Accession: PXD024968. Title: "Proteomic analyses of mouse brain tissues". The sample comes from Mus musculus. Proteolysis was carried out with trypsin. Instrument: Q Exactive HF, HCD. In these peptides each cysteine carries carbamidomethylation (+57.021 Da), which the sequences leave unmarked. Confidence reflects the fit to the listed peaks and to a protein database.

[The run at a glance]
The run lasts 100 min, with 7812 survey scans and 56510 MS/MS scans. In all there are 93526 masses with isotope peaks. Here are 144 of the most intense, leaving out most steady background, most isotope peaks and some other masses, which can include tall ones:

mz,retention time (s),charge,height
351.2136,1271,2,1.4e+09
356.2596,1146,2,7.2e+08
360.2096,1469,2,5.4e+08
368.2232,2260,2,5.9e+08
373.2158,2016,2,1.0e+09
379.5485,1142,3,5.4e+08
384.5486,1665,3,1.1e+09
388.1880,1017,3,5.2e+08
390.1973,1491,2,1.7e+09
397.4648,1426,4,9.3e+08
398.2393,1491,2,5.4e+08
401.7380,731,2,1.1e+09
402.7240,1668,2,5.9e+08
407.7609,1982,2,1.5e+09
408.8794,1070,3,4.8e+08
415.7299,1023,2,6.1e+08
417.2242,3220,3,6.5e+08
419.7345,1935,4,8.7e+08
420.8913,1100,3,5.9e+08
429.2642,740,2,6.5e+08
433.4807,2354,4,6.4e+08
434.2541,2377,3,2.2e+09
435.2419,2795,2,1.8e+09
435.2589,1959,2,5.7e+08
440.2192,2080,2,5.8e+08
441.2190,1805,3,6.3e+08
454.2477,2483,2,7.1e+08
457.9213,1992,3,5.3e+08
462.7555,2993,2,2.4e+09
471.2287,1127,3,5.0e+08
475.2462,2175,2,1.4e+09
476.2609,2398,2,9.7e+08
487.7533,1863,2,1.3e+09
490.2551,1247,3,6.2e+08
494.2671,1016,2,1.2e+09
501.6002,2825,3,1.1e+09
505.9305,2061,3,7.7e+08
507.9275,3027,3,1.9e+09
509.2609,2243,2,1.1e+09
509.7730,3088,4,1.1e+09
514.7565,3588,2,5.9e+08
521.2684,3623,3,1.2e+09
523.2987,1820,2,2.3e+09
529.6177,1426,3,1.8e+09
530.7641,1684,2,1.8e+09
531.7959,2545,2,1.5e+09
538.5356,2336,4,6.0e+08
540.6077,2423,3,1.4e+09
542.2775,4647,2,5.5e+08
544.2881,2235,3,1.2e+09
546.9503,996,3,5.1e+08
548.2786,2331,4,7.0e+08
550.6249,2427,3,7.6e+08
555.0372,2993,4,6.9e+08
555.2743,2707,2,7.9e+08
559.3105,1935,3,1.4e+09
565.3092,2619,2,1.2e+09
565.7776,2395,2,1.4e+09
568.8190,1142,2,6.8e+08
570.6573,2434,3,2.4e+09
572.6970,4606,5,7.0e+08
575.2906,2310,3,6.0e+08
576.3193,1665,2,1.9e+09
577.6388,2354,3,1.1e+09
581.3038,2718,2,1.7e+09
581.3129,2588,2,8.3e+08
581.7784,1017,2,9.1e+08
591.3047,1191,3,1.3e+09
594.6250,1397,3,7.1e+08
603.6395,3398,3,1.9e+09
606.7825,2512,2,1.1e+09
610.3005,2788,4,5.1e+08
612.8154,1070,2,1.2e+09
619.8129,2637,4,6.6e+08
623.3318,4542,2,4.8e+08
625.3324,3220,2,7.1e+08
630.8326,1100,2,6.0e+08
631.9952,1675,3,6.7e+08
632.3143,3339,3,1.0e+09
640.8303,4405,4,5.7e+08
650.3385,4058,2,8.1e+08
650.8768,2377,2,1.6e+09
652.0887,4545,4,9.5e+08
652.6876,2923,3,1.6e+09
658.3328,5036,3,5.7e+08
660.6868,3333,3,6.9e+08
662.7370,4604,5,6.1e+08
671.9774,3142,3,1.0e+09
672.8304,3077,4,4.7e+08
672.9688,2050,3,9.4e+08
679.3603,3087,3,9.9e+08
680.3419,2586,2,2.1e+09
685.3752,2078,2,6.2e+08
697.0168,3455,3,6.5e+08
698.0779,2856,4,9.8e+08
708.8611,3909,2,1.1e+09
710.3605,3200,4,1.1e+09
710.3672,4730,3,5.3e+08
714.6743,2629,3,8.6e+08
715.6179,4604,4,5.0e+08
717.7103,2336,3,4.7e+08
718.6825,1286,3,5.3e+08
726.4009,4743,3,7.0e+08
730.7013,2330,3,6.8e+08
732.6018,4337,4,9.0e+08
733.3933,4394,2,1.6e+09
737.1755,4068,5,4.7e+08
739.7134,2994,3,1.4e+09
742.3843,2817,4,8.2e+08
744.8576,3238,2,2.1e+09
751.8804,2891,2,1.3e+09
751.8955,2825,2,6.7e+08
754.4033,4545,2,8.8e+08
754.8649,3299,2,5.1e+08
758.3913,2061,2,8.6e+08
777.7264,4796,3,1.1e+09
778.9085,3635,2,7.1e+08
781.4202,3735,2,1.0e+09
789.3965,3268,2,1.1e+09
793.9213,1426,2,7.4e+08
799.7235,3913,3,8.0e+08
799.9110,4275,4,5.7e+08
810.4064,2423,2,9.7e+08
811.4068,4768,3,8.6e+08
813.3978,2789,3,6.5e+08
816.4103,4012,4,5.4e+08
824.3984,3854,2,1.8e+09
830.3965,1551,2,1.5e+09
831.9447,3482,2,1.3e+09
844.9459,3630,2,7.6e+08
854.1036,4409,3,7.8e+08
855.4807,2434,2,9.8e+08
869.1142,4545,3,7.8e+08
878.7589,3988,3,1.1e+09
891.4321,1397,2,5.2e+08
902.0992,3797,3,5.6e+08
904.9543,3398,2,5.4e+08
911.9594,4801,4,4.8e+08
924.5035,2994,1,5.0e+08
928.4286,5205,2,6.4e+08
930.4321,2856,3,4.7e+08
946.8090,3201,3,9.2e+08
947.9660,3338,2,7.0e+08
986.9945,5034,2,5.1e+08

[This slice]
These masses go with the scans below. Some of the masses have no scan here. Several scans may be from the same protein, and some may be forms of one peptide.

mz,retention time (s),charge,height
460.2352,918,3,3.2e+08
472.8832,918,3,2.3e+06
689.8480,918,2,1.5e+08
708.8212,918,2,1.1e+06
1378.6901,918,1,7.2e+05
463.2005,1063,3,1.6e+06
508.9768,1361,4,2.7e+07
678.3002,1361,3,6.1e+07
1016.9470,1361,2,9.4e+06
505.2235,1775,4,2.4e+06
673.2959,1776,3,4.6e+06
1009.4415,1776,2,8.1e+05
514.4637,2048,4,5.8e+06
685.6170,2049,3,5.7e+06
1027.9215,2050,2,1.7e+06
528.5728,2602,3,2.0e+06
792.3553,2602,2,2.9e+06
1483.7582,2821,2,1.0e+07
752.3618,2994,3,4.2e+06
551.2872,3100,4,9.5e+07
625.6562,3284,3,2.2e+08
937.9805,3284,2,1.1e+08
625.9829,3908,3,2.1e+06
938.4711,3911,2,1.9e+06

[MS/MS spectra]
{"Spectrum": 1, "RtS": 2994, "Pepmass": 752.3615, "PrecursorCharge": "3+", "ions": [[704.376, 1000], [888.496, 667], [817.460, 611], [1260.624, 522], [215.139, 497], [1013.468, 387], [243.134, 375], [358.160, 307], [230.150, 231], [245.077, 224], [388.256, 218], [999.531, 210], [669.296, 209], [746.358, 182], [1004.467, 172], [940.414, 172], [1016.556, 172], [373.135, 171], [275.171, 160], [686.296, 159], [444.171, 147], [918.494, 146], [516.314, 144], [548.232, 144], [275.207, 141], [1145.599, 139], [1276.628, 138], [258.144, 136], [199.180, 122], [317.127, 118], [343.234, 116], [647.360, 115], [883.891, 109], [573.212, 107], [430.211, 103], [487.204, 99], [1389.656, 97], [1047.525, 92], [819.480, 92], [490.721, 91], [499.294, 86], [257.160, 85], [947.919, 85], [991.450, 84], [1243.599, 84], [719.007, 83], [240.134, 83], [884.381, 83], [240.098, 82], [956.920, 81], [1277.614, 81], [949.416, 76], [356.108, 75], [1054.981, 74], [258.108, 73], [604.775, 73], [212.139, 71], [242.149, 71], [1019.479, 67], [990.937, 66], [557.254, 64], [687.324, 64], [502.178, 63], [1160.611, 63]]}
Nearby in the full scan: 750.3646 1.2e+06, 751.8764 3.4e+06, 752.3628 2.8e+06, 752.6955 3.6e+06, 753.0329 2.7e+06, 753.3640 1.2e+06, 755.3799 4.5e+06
Leading candidate: TKLEQQVDDLEGSLEQEKK + a calcium ion in place of two protons (+37.947 Da) (site open)
Conf.: 0.40
Source protein: Myosin-4 (Myh4, Q5SX39) (or a close relative), if the peptide is right
Identified fragments: 1013.47 -> y17^2, 358.16 -> int DLE, 230.15 -> b2, 669.30 -> b11^2, 746.36 -> precursor-H2O^3, 1004.47 -> y17-H2O^2, 918.49 -> y8, 548.23 -> b9^2, 275.21 -> y2, 258.14 -> y4-NH3^2, 343.23 -> b3, 883.89 -> y15-NH3^2, 1047.53 -> y9, 490.72 -> b8^2, 947.92 -> y16-H2O^2, 956.92 -> y16^2, 1054.98 -> b18^2, 604.78 -> b10^2, 212.14 -> b2-H2O, 990.94 -> b17^2, 1160.61 -> y10

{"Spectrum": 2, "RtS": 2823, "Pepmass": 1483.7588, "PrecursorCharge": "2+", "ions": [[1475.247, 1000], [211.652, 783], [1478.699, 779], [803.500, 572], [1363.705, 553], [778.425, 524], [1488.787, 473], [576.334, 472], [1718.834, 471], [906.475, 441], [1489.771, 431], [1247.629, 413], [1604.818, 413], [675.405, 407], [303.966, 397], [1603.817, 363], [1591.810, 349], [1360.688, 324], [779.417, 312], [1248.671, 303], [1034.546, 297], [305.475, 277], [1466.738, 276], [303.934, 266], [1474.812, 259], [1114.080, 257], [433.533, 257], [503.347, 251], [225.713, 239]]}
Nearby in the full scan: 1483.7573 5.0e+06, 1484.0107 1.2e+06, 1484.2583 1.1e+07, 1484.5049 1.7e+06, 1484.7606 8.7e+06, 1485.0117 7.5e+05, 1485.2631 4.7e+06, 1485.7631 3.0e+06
Leading candidate: KALQEAHQQTLDDLQAEEDKVNTLTK
Conf.: 0.90
Source protein: Myosin-4 (Myh4, Q5SX39) (or a close relative)
Identified fragments: 1475.25 -> precursor-NH3^2, 1478.70 -> b13, 803.50 -> y7, 1363.71 -> b12, 778.43 -> b7, 1488.79 -> y13, 576.33 -> y5, 1718.83 -> y15, 906.48 -> b8, 1247.63 -> y11, 1604.82 -> y14 13C, 675.41 -> y6, 1603.82 -> y14, 1591.81 -> b14, 1248.67 -> b11, 1034.55 -> b9

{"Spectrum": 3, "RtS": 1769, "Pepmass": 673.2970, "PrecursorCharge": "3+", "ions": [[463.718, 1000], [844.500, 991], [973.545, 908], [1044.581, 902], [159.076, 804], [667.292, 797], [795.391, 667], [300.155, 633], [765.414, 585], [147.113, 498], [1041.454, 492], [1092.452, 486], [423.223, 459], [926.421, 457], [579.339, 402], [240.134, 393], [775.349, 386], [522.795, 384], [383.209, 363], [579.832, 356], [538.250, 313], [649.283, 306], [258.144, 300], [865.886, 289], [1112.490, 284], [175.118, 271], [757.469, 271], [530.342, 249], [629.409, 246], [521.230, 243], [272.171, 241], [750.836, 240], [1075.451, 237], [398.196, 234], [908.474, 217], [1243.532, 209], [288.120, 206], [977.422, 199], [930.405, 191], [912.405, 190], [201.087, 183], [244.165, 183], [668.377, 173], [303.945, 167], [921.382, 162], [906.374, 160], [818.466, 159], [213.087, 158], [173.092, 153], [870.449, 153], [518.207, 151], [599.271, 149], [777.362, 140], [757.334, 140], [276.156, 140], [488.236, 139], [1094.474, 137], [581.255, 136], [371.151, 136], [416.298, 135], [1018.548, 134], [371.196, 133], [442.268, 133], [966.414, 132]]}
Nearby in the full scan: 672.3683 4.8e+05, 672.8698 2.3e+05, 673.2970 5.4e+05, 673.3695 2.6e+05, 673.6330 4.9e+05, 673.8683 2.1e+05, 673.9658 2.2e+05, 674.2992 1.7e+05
Leading candidate: SAETEKEMAN(deam)MKEDFEK
Conf.: 0.99
Source protein: Myosin-4 (Myh4, Q5SX39)
Identified fragments: 463.72 -> y7^2, 159.08 -> b2, 667.29 -> y5, 795.39 -> y6, 147.11 -> y1, 1041.45 -> y8, 1092.45 -> b10, 423.22 -> y3, 926.42 -> y7, 775.35 -> b7, 538.25 -> y4, 649.28 -> y5-H2O, 258.14 -> y2-H2O, 865.89 -> y14^2, 1112.49 -> y9, 521.23 -> y8^2, 750.84 -> y12^2, 398.20 -> y6^2, 1243.53 -> y10, 288.12 -> b3, 977.42 -> b9, 930.41 -> y15^2, 201.09 -> int AE, 173.09 -> int AE-CO, 518.21 -> b5, 757.33 -> b7-H2O, 276.16 -> y2, 488.24 -> int ETEK, 1094.47 -> y9-H2O, 371.15 -> b4-H2O

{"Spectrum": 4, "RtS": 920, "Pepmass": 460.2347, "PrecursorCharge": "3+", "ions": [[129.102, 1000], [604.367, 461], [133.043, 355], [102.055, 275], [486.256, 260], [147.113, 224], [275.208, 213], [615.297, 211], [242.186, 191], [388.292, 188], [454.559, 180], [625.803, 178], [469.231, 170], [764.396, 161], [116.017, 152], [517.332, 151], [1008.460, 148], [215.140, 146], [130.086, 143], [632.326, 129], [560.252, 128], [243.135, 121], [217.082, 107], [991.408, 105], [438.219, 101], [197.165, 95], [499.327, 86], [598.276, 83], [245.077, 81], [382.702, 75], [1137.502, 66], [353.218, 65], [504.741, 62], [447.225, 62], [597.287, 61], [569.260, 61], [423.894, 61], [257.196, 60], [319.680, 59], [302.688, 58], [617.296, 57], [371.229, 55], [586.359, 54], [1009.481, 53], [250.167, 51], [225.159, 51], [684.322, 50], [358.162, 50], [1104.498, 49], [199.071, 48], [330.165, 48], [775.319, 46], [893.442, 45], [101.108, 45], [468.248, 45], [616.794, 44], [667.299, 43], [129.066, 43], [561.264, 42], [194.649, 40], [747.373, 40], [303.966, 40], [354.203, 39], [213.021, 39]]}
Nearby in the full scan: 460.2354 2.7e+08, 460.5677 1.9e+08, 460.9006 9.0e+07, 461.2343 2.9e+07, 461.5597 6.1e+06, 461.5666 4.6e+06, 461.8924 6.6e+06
Leading candidate: KLEDECSELKK
Conf.: 0.99
Source protein: Myosin-4 (Myh4, Q5SX39) (or a close relative)
Identified fragments: 129.10 -> y1-H2O, 604.37 -> y5, 133.04 -> immonium C(cam), 102.06 -> immonium E, 486.26 -> b4, 147.11 -> y1, 275.21 -> y2, 615.30 -> b5, 242.19 -> b2, 388.29 -> y3, 454.56 -> precursor-NH3^3, 625.80 -> y10^2, 469.23 -> b4-NH3, 764.40 -> y6, 517.33 -> y4, 1008.46 -> y8, 215.14 -> int LE-CO, 130.09 -> y1-NH3, 560.25 -> y9-H2O^2, 243.14 -> int LE, 217.08 -> int SE, 991.41 -> b8, 438.22 -> y7-H2O^2, 499.33 -> y4-H2O, 598.28 -> b5-NH3, 245.08 -> int ED, 382.70 -> y6^2, 1137.50 -> y9, 353.22 -> b3-H2O, 504.74 -> y8^2, 447.23 -> y7^2, 597.29 -> b5-H2O, 569.26 -> y9^2, 257.20 -> y2-H2O, 302.69 -> y5^2, 617.30 -> y10-NH3^2, 371.23 -> b3, 586.36 -> y5-H2O, 250.17 -> y4-H2O^2, 225.16 -> b2-NH3, 358.16 -> int LED, 1104.50 -> b9, 199.07 -> int SE-H2O, 330.17 -> int SEL, 775.32 -> b6, 893.44 -> y7, 101.11 -> a1, 468.25 -> b4-H2O, 616.79 -> b10^2, 194.65 -> y3^2, 747.37 -> y6-NH3, 354.20 -> b3-NH3

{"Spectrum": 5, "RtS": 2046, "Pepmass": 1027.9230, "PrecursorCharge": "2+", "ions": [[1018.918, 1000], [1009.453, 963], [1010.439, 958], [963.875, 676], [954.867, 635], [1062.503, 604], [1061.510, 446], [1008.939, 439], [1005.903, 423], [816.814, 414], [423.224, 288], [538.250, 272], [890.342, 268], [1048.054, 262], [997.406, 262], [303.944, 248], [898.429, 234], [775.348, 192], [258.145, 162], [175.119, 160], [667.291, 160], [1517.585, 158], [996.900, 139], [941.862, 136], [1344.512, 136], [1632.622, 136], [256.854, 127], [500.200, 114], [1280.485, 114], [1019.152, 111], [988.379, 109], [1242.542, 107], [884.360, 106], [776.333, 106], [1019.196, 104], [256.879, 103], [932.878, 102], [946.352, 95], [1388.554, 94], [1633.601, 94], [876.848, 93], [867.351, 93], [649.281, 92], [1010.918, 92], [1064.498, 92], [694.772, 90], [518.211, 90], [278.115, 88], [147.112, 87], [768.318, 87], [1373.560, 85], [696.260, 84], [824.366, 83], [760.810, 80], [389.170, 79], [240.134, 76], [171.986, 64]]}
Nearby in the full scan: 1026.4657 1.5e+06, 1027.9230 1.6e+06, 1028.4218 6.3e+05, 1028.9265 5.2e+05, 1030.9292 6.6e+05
Relative to scan 3, this peptide measures about 36.96 Da heavier. The peaks in common include scan 3's b5, y1, y3, y4 and y5. Moved by the same mass, divided by the ion's charge: that scan's y14^2 to 884.36.
Leading candidate: SAETEKEMANMKEDFEK with a calcium ion in place of two protons (+37.947 Da) (unlocalised)
Conf.: 0.90
Source protein: Myosin-4 (Myh4, Q5SX39)
Identified fragments: 1018.92 -> precursor-H2O^2, 954.87 -> b16^2, 816.81 -> b14^2, 423.22 -> y3, 538.25 -> y4, 890.34 -> b15^2, 258.15 -> y2-H2O, 667.29 -> y5, 1517.59 -> b13, 1632.62 -> b14, 500.20 -> b5-H2O, 1242.54 -> y10, 884.36 -> y14^2, 946.35 -> b16-NH3^2, 1388.55 -> b12, 649.28 -> y5-H2O, 694.77 -> b12^2, 518.21 -> b5, 147.11 -> y1, 696.26 -> y11-H2O^2, 760.81 -> y12-NH3^2, 389.17 -> b4

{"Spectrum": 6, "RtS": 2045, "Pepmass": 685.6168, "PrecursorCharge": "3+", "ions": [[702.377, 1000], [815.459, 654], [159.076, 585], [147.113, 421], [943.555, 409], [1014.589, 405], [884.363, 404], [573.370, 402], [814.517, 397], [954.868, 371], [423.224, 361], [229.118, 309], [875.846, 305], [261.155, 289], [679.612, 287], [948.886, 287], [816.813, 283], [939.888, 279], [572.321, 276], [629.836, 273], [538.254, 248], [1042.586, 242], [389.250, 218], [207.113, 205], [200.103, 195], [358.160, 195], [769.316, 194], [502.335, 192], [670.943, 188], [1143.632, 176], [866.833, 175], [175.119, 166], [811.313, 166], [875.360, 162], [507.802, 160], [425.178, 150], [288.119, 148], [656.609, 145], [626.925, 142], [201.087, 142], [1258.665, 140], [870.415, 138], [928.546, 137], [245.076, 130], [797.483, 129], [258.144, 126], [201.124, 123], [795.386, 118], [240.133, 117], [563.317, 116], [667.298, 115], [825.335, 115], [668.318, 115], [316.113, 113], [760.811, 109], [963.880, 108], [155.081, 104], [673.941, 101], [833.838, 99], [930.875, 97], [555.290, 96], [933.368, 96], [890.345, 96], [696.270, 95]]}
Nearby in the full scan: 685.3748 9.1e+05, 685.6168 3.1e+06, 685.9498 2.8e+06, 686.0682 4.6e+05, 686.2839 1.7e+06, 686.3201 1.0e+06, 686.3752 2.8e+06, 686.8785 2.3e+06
Same neutral mass as scan 5, at another charge and at about the same time. The peaks in common include scan 5's b14^2, b15^2, b16^2, y1, y3, y4, y5 and y14^2.
Leading candidate: SAETEKEMANMKEDFEK, carrying a calcium ion in place of two protons (+37.947 Da) at an undetermined site
Conf.: 0.90
Source protein: Myosin-4 (Myh4, Q5SX39)
Identified fragments: 159.08 -> b2, 147.11 -> y1, 884.36 -> y14^2, 954.87 -> b16^2, 423.22 -> y3, 875.85 -> y14-NH3^2, 679.61 -> precursor-H2O^3, 948.89 -> y15^2, 816.81 -> b14^2, 939.89 -> y15-H2O^2, 538.25 -> y4, 769.32 -> y12^2, 875.36 -> y14-H2O^2, 288.12 -> b3, 656.61 -> y16^3, 258.14 -> y2-H2O, 795.39 -> y6, 667.30 -> y5, 825.34 -> y13-NH3^2, 760.81 -> y12-NH3^2, 833.84 -> y13^2, 890.35 -> b15^2, 696.27 -> y11-H2O^2

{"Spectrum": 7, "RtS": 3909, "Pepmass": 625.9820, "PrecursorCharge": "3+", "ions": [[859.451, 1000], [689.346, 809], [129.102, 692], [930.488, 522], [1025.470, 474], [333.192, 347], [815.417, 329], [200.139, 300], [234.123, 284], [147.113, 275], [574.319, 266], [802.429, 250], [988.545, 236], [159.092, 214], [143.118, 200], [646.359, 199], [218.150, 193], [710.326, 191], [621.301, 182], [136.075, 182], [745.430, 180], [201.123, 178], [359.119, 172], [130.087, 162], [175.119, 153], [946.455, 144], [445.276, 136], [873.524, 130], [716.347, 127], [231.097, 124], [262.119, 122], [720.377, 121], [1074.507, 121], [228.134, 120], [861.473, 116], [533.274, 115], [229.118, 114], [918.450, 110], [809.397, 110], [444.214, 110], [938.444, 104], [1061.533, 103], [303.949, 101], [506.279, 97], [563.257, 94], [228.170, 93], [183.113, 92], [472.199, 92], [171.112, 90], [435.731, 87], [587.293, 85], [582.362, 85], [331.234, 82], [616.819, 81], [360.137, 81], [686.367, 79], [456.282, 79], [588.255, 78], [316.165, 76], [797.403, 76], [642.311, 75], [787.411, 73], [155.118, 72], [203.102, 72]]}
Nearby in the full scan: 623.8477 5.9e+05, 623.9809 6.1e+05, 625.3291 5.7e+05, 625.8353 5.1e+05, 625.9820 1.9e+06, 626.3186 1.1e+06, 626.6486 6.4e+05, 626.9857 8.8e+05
Leading candidate: VKN(deam)LTEEMAGLDENIAK
Conf.: 0.95
Source protein: Myosin-4 (Myh4, Q5SX39) (or a close relative)
Identified fragments: 859.45 -> y8, 689.35 -> y6, 129.10 -> y1-H2O, 930.49 -> y9, 815.42 -> b7, 200.14 -> y2-H2O, 147.11 -> y1, 574.32 -> y5, 802.43 -> y7, 143.12 -> int GL-CO, 218.15 -> y2, 201.12 -> y2-NH3, 359.12 -> int DEN, 130.09 -> y1-NH3, 946.46 -> b8, 445.28 -> y4, 231.10 -> int TE, 1074.51 -> b10, 228.13 -> int NI, 229.12 -> int N(deam)L, 1061.53 -> y10, 228.17 -> b2, 171.11 -> int GL, 331.23 -> y3, 360.14 -> int TEE, 686.37 -> b6, 456.28 -> b4, 797.40 -> b7-H2O, 203.10 -> int TE-CO

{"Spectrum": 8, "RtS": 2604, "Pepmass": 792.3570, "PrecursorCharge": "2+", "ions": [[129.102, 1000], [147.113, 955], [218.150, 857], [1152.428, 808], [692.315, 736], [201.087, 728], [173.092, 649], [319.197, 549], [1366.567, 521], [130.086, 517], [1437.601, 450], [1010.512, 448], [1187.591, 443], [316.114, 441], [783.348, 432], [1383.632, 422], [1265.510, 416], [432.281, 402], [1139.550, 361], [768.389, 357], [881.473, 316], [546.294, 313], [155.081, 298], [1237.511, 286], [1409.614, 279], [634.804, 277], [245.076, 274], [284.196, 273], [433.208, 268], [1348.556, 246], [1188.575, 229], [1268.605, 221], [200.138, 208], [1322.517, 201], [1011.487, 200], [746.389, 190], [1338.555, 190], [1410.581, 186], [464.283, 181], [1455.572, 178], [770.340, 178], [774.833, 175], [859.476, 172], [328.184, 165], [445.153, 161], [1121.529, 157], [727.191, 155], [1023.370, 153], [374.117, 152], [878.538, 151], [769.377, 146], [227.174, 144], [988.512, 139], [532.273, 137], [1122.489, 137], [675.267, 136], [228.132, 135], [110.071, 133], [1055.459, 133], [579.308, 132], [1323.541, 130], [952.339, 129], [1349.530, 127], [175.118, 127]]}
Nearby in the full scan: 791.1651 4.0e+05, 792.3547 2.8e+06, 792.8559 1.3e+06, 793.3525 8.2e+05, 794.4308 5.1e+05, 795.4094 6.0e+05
Leading candidate: AEDEEEINAELTAK + a sodium ion in place of a proton (+21.982 Da) (site open)
Conf.: 0.90
Source protein: Myosin-4 (Myh4, Q5SX39) (or a close relative)
Identified fragments: 129.10 -> y1-H2O, 147.11 -> y1, 218.15 -> y2, 1152.43 -> b10, 692.32 -> y12^2, 201.09 -> b2, 173.09 -> a2, 319.20 -> y3, 1366.57 -> b12, 130.09 -> y1-NH3, 1437.60 -> b13, 1010.51 -> y9, 316.11 -> b3, 783.35 -> precursor-H2O^2, 1383.63 -> y12, 1265.51 -> b11, 432.28 -> y4, 1139.55 -> y10, 1237.51 -> a11, 634.80 -> y11^2, 245.08 -> int ED, 1348.56 -> b12-H2O, 1268.61 -> y11, 200.14 -> y2-H2O, 746.39 -> y7, 859.48 -> y8, 445.15 -> b4, 1121.53 -> y10-H2O, 1023.37 -> b9, 374.12 -> int EDE, 228.13 -> int IN, 952.34 -> b8, 1349.53 -> b12-NH3

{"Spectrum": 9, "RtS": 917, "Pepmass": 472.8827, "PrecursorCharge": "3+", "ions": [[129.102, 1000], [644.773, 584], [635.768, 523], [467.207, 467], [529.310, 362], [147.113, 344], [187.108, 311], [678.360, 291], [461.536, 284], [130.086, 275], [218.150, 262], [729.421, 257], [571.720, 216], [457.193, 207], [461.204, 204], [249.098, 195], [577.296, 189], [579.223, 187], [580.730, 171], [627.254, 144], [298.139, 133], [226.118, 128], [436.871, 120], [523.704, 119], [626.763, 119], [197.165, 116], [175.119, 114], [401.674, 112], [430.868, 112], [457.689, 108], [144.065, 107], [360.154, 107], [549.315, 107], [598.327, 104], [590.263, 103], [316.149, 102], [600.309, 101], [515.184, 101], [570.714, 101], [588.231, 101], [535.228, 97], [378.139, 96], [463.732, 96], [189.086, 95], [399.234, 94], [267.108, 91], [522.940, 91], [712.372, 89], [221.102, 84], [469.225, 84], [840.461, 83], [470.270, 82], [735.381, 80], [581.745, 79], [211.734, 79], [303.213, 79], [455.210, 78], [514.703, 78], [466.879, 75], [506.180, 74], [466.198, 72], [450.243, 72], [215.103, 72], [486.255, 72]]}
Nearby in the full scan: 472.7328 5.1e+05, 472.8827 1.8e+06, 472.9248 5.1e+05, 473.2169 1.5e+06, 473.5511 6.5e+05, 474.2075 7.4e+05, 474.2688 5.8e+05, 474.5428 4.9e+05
Relative to scan 4, the neutral mass is about 37.94 Da heavier. The peaks in common include that scan's b4 and y1. Moved by the same mass, divided by the ion's charge: scan 4's b10^2 to 635.77, y6^2 to 401.67, y7^2 to 466.20, y9^2 to 588.23, y10^2 to 644.77.
Leading candidate: KLEDECSELKK, carrying a calcium ion in place of two protons (+37.947 Da) at an undetermined site
Conf.: 0.90
Source protein: Myosin-4 (Myh4, Q5SX39) (or a close relative)
Identified fragments: 129.10 -> y1-H2O, 644.77 -> y10^2, 635.77 -> b10^2, 467.21 -> precursor-NH3^3, 147.11 -> y1, 130.09 -> y1-NH3, 571.72 -> b9^2, 457.19 -> y7-H2O^2, 579.22 -> y9-H2O^2, 627.25 -> b10-NH3^2, 626.76 -> b10-H2O^2, 401.67 -> y6^2, 588.23 -> y9^2, 469.23 -> b4-NH3, 514.70 -> y8-H2O^2, 466.88 -> precursor-H2O^3, 466.20 -> y7^2, 486.26 -> b4

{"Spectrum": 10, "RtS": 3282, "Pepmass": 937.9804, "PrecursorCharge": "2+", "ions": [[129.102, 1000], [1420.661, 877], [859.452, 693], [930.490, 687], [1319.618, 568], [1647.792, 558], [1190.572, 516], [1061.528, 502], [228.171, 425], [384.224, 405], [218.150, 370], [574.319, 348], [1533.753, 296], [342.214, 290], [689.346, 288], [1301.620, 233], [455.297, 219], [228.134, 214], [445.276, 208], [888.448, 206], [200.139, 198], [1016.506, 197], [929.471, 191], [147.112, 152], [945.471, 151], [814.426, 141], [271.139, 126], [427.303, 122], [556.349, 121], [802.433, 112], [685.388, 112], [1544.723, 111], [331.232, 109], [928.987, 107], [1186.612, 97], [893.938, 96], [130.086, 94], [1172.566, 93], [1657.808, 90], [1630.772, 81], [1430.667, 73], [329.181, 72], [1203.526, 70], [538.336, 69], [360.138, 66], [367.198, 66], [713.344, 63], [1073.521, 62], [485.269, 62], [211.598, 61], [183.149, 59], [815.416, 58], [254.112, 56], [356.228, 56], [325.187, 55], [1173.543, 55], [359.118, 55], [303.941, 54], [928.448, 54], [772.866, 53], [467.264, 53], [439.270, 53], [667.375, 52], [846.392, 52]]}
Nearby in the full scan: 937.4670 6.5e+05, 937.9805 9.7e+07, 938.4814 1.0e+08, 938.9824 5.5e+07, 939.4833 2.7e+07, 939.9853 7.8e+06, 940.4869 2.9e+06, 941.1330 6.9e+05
Relative to scan 7, this peptide measures about 0.98 Da lighter. The peaks in common include scan 7's y3, y4, y5, y6, y7, y8, y9 and y10. Shifted by that mass: scan 7's b4 to 455.30, b6 to 685.39, b7 to 814.43, b8 to 945.47, b10 to 1073.52.
Leading candidate: VKNLTEEMAGLDENIAK
Conf.: 0.99
Source protein: Myosin-4 (Myh4, Q5SX39) (or a close relative)
Identified fragments: 129.10 -> y1-H2O, 1420.66 -> y13, 859.45 -> y8, 930.49 -> y9, 1319.62 -> y12, 1647.79 -> y15, 1190.57 -> y11, 1061.53 -> y10, 228.17 -> b2, 218.15 -> y2, 574.32 -> y5, 1533.75 -> y14, 342.21 -> b3, 689.35 -> y6, 455.30 -> b4, 228.13 -> int NL, 445.28 -> y4, 888.45 -> y16^2, 200.14 -> y2-H2O, 1016.51 -> b9, 929.47 -> precursor-NH3^2, 147.11 -> y1, 945.47 -> b8, 814.43 -> b7, 427.30 -> a4, 556.35 -> b5, 802.43 -> y7, 685.39 -> b6, 1544.72 -> b14, 331.23 -> y3, 1186.61 -> b11, 130.09 -> y1-NH3, 1172.57 -> y11-H2O, 1657.81 -> b15, 1630.77 -> y15-NH3, 329.18 -> int NLT, 538.34 -> b5-H2O, 360.14 -> int TEE, 1073.52 -> b10, 356.23 -> int KNL, 325.19 -> b3-NH3, 1173.54 -> y11-NH3, 359.12 -> int DEN, 928.45 -> b8-NH3, 772.87 -> b14^2, 667.38 -> b6-H2O

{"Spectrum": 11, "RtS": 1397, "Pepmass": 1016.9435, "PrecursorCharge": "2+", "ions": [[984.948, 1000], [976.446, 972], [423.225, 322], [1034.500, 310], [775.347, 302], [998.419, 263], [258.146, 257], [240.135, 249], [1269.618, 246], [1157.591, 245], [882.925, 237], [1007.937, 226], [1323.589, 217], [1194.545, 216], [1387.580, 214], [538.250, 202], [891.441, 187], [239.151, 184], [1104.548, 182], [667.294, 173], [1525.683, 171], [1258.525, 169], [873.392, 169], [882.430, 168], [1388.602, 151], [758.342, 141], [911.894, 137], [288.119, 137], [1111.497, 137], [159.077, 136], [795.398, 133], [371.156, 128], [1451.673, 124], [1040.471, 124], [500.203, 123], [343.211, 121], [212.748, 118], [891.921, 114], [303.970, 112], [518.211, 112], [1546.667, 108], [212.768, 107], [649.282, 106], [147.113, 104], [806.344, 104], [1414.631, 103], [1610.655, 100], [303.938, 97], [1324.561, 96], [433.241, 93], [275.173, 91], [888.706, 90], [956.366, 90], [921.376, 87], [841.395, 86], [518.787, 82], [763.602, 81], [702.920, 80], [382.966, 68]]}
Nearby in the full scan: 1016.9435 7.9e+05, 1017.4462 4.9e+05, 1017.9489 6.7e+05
Relative to scan 3, this peptide measures about 15.00 Da heavier. The peaks in common include that scan's b3, b5, b7, y1, y3, y4, y5 and y6. Moved by the same mass, divided by the ion's charge: scan 3's y10 to 1258.53, y12^2 to 758.34, y14^2 to 873.39.
Leading candidate: SAETEKEM(ox)ANMKEDFEK
Conf.: 0.98
Source protein: Myosin-4 (Myh4, Q5SX39)
Identified fragments: 984.95 -> precursor-CH4SO^2, 423.23 -> y3, 775.35 -> b7, 258.15 -> y2-H2O, 1007.94 -> precursor-H2O^2, 1323.59 -> y11-CH4SO, 1194.55 -> y10-CH4SO, 1387.58 -> y11, 538.25 -> y4, 667.29 -> y5, 1258.53 -> y10, 873.39 -> y14^2, 758.34 -> y12^2, 288.12 -> b3, 1111.50 -> y9, 159.08 -> b2, 795.40 -> y6, 371.16 -> b4-H2O, 1040.47 -> y8, 500.20 -> b5-H2O, 518.21 -> b5, 1546.67 -> b14-CH4SO, 649.28 -> y5-H2O, 147.11 -> y1, 1610.66 -> b14, 841.40 -> y14-CH4SO^2

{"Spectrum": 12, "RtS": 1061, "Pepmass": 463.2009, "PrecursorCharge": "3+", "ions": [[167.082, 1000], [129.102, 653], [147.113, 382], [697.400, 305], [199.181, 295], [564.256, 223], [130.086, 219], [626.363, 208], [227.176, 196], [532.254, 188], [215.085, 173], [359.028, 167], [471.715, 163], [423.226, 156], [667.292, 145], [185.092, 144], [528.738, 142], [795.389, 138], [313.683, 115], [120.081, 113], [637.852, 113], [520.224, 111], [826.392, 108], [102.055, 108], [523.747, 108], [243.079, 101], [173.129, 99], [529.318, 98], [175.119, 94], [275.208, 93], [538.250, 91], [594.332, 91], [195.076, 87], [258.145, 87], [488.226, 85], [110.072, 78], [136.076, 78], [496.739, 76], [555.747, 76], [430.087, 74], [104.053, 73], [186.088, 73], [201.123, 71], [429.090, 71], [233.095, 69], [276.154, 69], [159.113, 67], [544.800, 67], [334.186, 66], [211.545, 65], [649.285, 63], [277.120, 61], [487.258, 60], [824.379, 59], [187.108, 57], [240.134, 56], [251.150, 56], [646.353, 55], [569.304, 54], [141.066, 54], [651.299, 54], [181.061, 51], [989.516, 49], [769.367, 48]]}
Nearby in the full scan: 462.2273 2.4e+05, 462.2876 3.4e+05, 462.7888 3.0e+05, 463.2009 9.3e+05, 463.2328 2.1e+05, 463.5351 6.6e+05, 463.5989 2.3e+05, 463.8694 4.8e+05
Against scan 11, this peptide measures about 645.29 Da lighter. The peaks in common include scan 11's y1, y3, y4, y5 and y6.
Leading candidate: EMANM(ox)KEDFEK
Conf.: 0.99
Source protein: Myosin-4 (Myh4, Q5SX39)
Identified fragments: 129.10 -> y1-H2O, 147.11 -> y1, 564.26 -> y9^2, 130.09 -> y1-NH3, 532.25 -> y9-CH4SO^2, 471.72 -> y7^2, 423.23 -> y3, 667.29 -> y5, 528.74 -> y8^2, 795.39 -> y6, 120.08 -> immonium F, 520.22 -> y8-NH3^2, 102.06 -> a1, 243.08 -> b2-H2O, 538.25 -> y4, 258.15 -> y2-H2O, 496.74 -> y8-CH4SO^2, 555.75 -> y9-NH3^2, 104.05 -> immonium M, 233.10 -> a2, 276.15 -> y2, 649.29 -> y5-H2O

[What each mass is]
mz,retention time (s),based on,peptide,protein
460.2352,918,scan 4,KLEDECSELKK,Myh4 (or a close relative)
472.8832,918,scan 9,KLEDECSELKK with a calcium ion in place of two protons (+37.947 Da); the site is not settled,Myh4 (or a close relative)
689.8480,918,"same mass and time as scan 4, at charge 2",KLEDECSELKK,Myh4 (or a close relative)
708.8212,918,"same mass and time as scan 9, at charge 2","KLEDECSELKK, carrying a calcium ion in place of two protons (+37.947 Da) at an undetermined site",Myh4 (or a close relative)
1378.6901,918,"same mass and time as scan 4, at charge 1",KLEDECSELKK,Myh4 (or a close relative)
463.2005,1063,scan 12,EMANM(ox)KEDFEK,Myh4
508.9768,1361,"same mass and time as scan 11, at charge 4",SAETEKEM(ox)ANMKEDFEK,Myh4
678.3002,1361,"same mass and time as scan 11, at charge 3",SAETEKEM(ox)ANMKEDFEK,Myh4
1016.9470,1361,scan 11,SAETEKEM(ox)ANMKEDFEK,Myh4
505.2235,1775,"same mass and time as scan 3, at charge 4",SAETEKEMAN(deam)MKEDFEK,Myh4
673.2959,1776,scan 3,SAETEKEMAN(deam)MKEDFEK,Myh4
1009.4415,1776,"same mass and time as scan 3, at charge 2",SAETEKEMAN(deam)MKEDFEK,Myh4
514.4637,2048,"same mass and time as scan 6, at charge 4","SAETEKEMANMKEDFEK and a calcium ion in place of two protons (+37.947 Da), position not fixed by the fragments",Myh4
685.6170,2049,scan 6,SAETEKEMANMKEDFEK with a calcium ion in place of two protons (+37.947 Da); the site is not settled,Myh4
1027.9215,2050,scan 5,SAETEKEMANMKEDFEK with a calcium ion in place of two protons (+37.947 Da) (unlocalised),Myh4
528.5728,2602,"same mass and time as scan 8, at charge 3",AEDEEEINAELTAK + a sodium ion in place of a proton (+21.982 Da) (site open),Myh4 (or a close relative)
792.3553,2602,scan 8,"AEDEEEINAELTAK plus a sodium ion in place of a proton (+21.982 Da), site not determined",Myh4 (or a close relative)
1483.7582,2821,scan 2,KALQEAHQQTLDDLQAEEDKVNTLTK,Myh4 (or a close relative)
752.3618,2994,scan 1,"TKLEQQVDDLEGSLEQEKK, carrying a calcium ion in place of two protons (+37.947 Da) at an undetermined site (only a guess)","Myh4 (or a close relative), if the peptide is right"
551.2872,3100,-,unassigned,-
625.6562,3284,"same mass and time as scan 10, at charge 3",VKNLTEEMAGLDENIAK,Myh4 (or a close relative)
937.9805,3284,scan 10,VKNLTEEMAGLDENIAK,Myh4 (or a close relative)
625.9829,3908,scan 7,VKN(deam)LTEEMAGLDENIAK,Myh4 (or a close relative)
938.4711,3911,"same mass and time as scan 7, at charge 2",VKN(deam)LTEEMAGLDENIAK,Myh4 (or a close relative)

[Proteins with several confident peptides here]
- Scans 2, 3, 4, 5, 6, 7, 8, 9, 10, 11 and 12: 6 peptides of Myosin-4 (Myh4, Q5SX39). These scans cover residues 846-862, 930-943, 946-956, 979-995 and 1001-1026 of its 1939 residues. 4 of the peptides could also come from a close relative. Scan 1 may belong here too.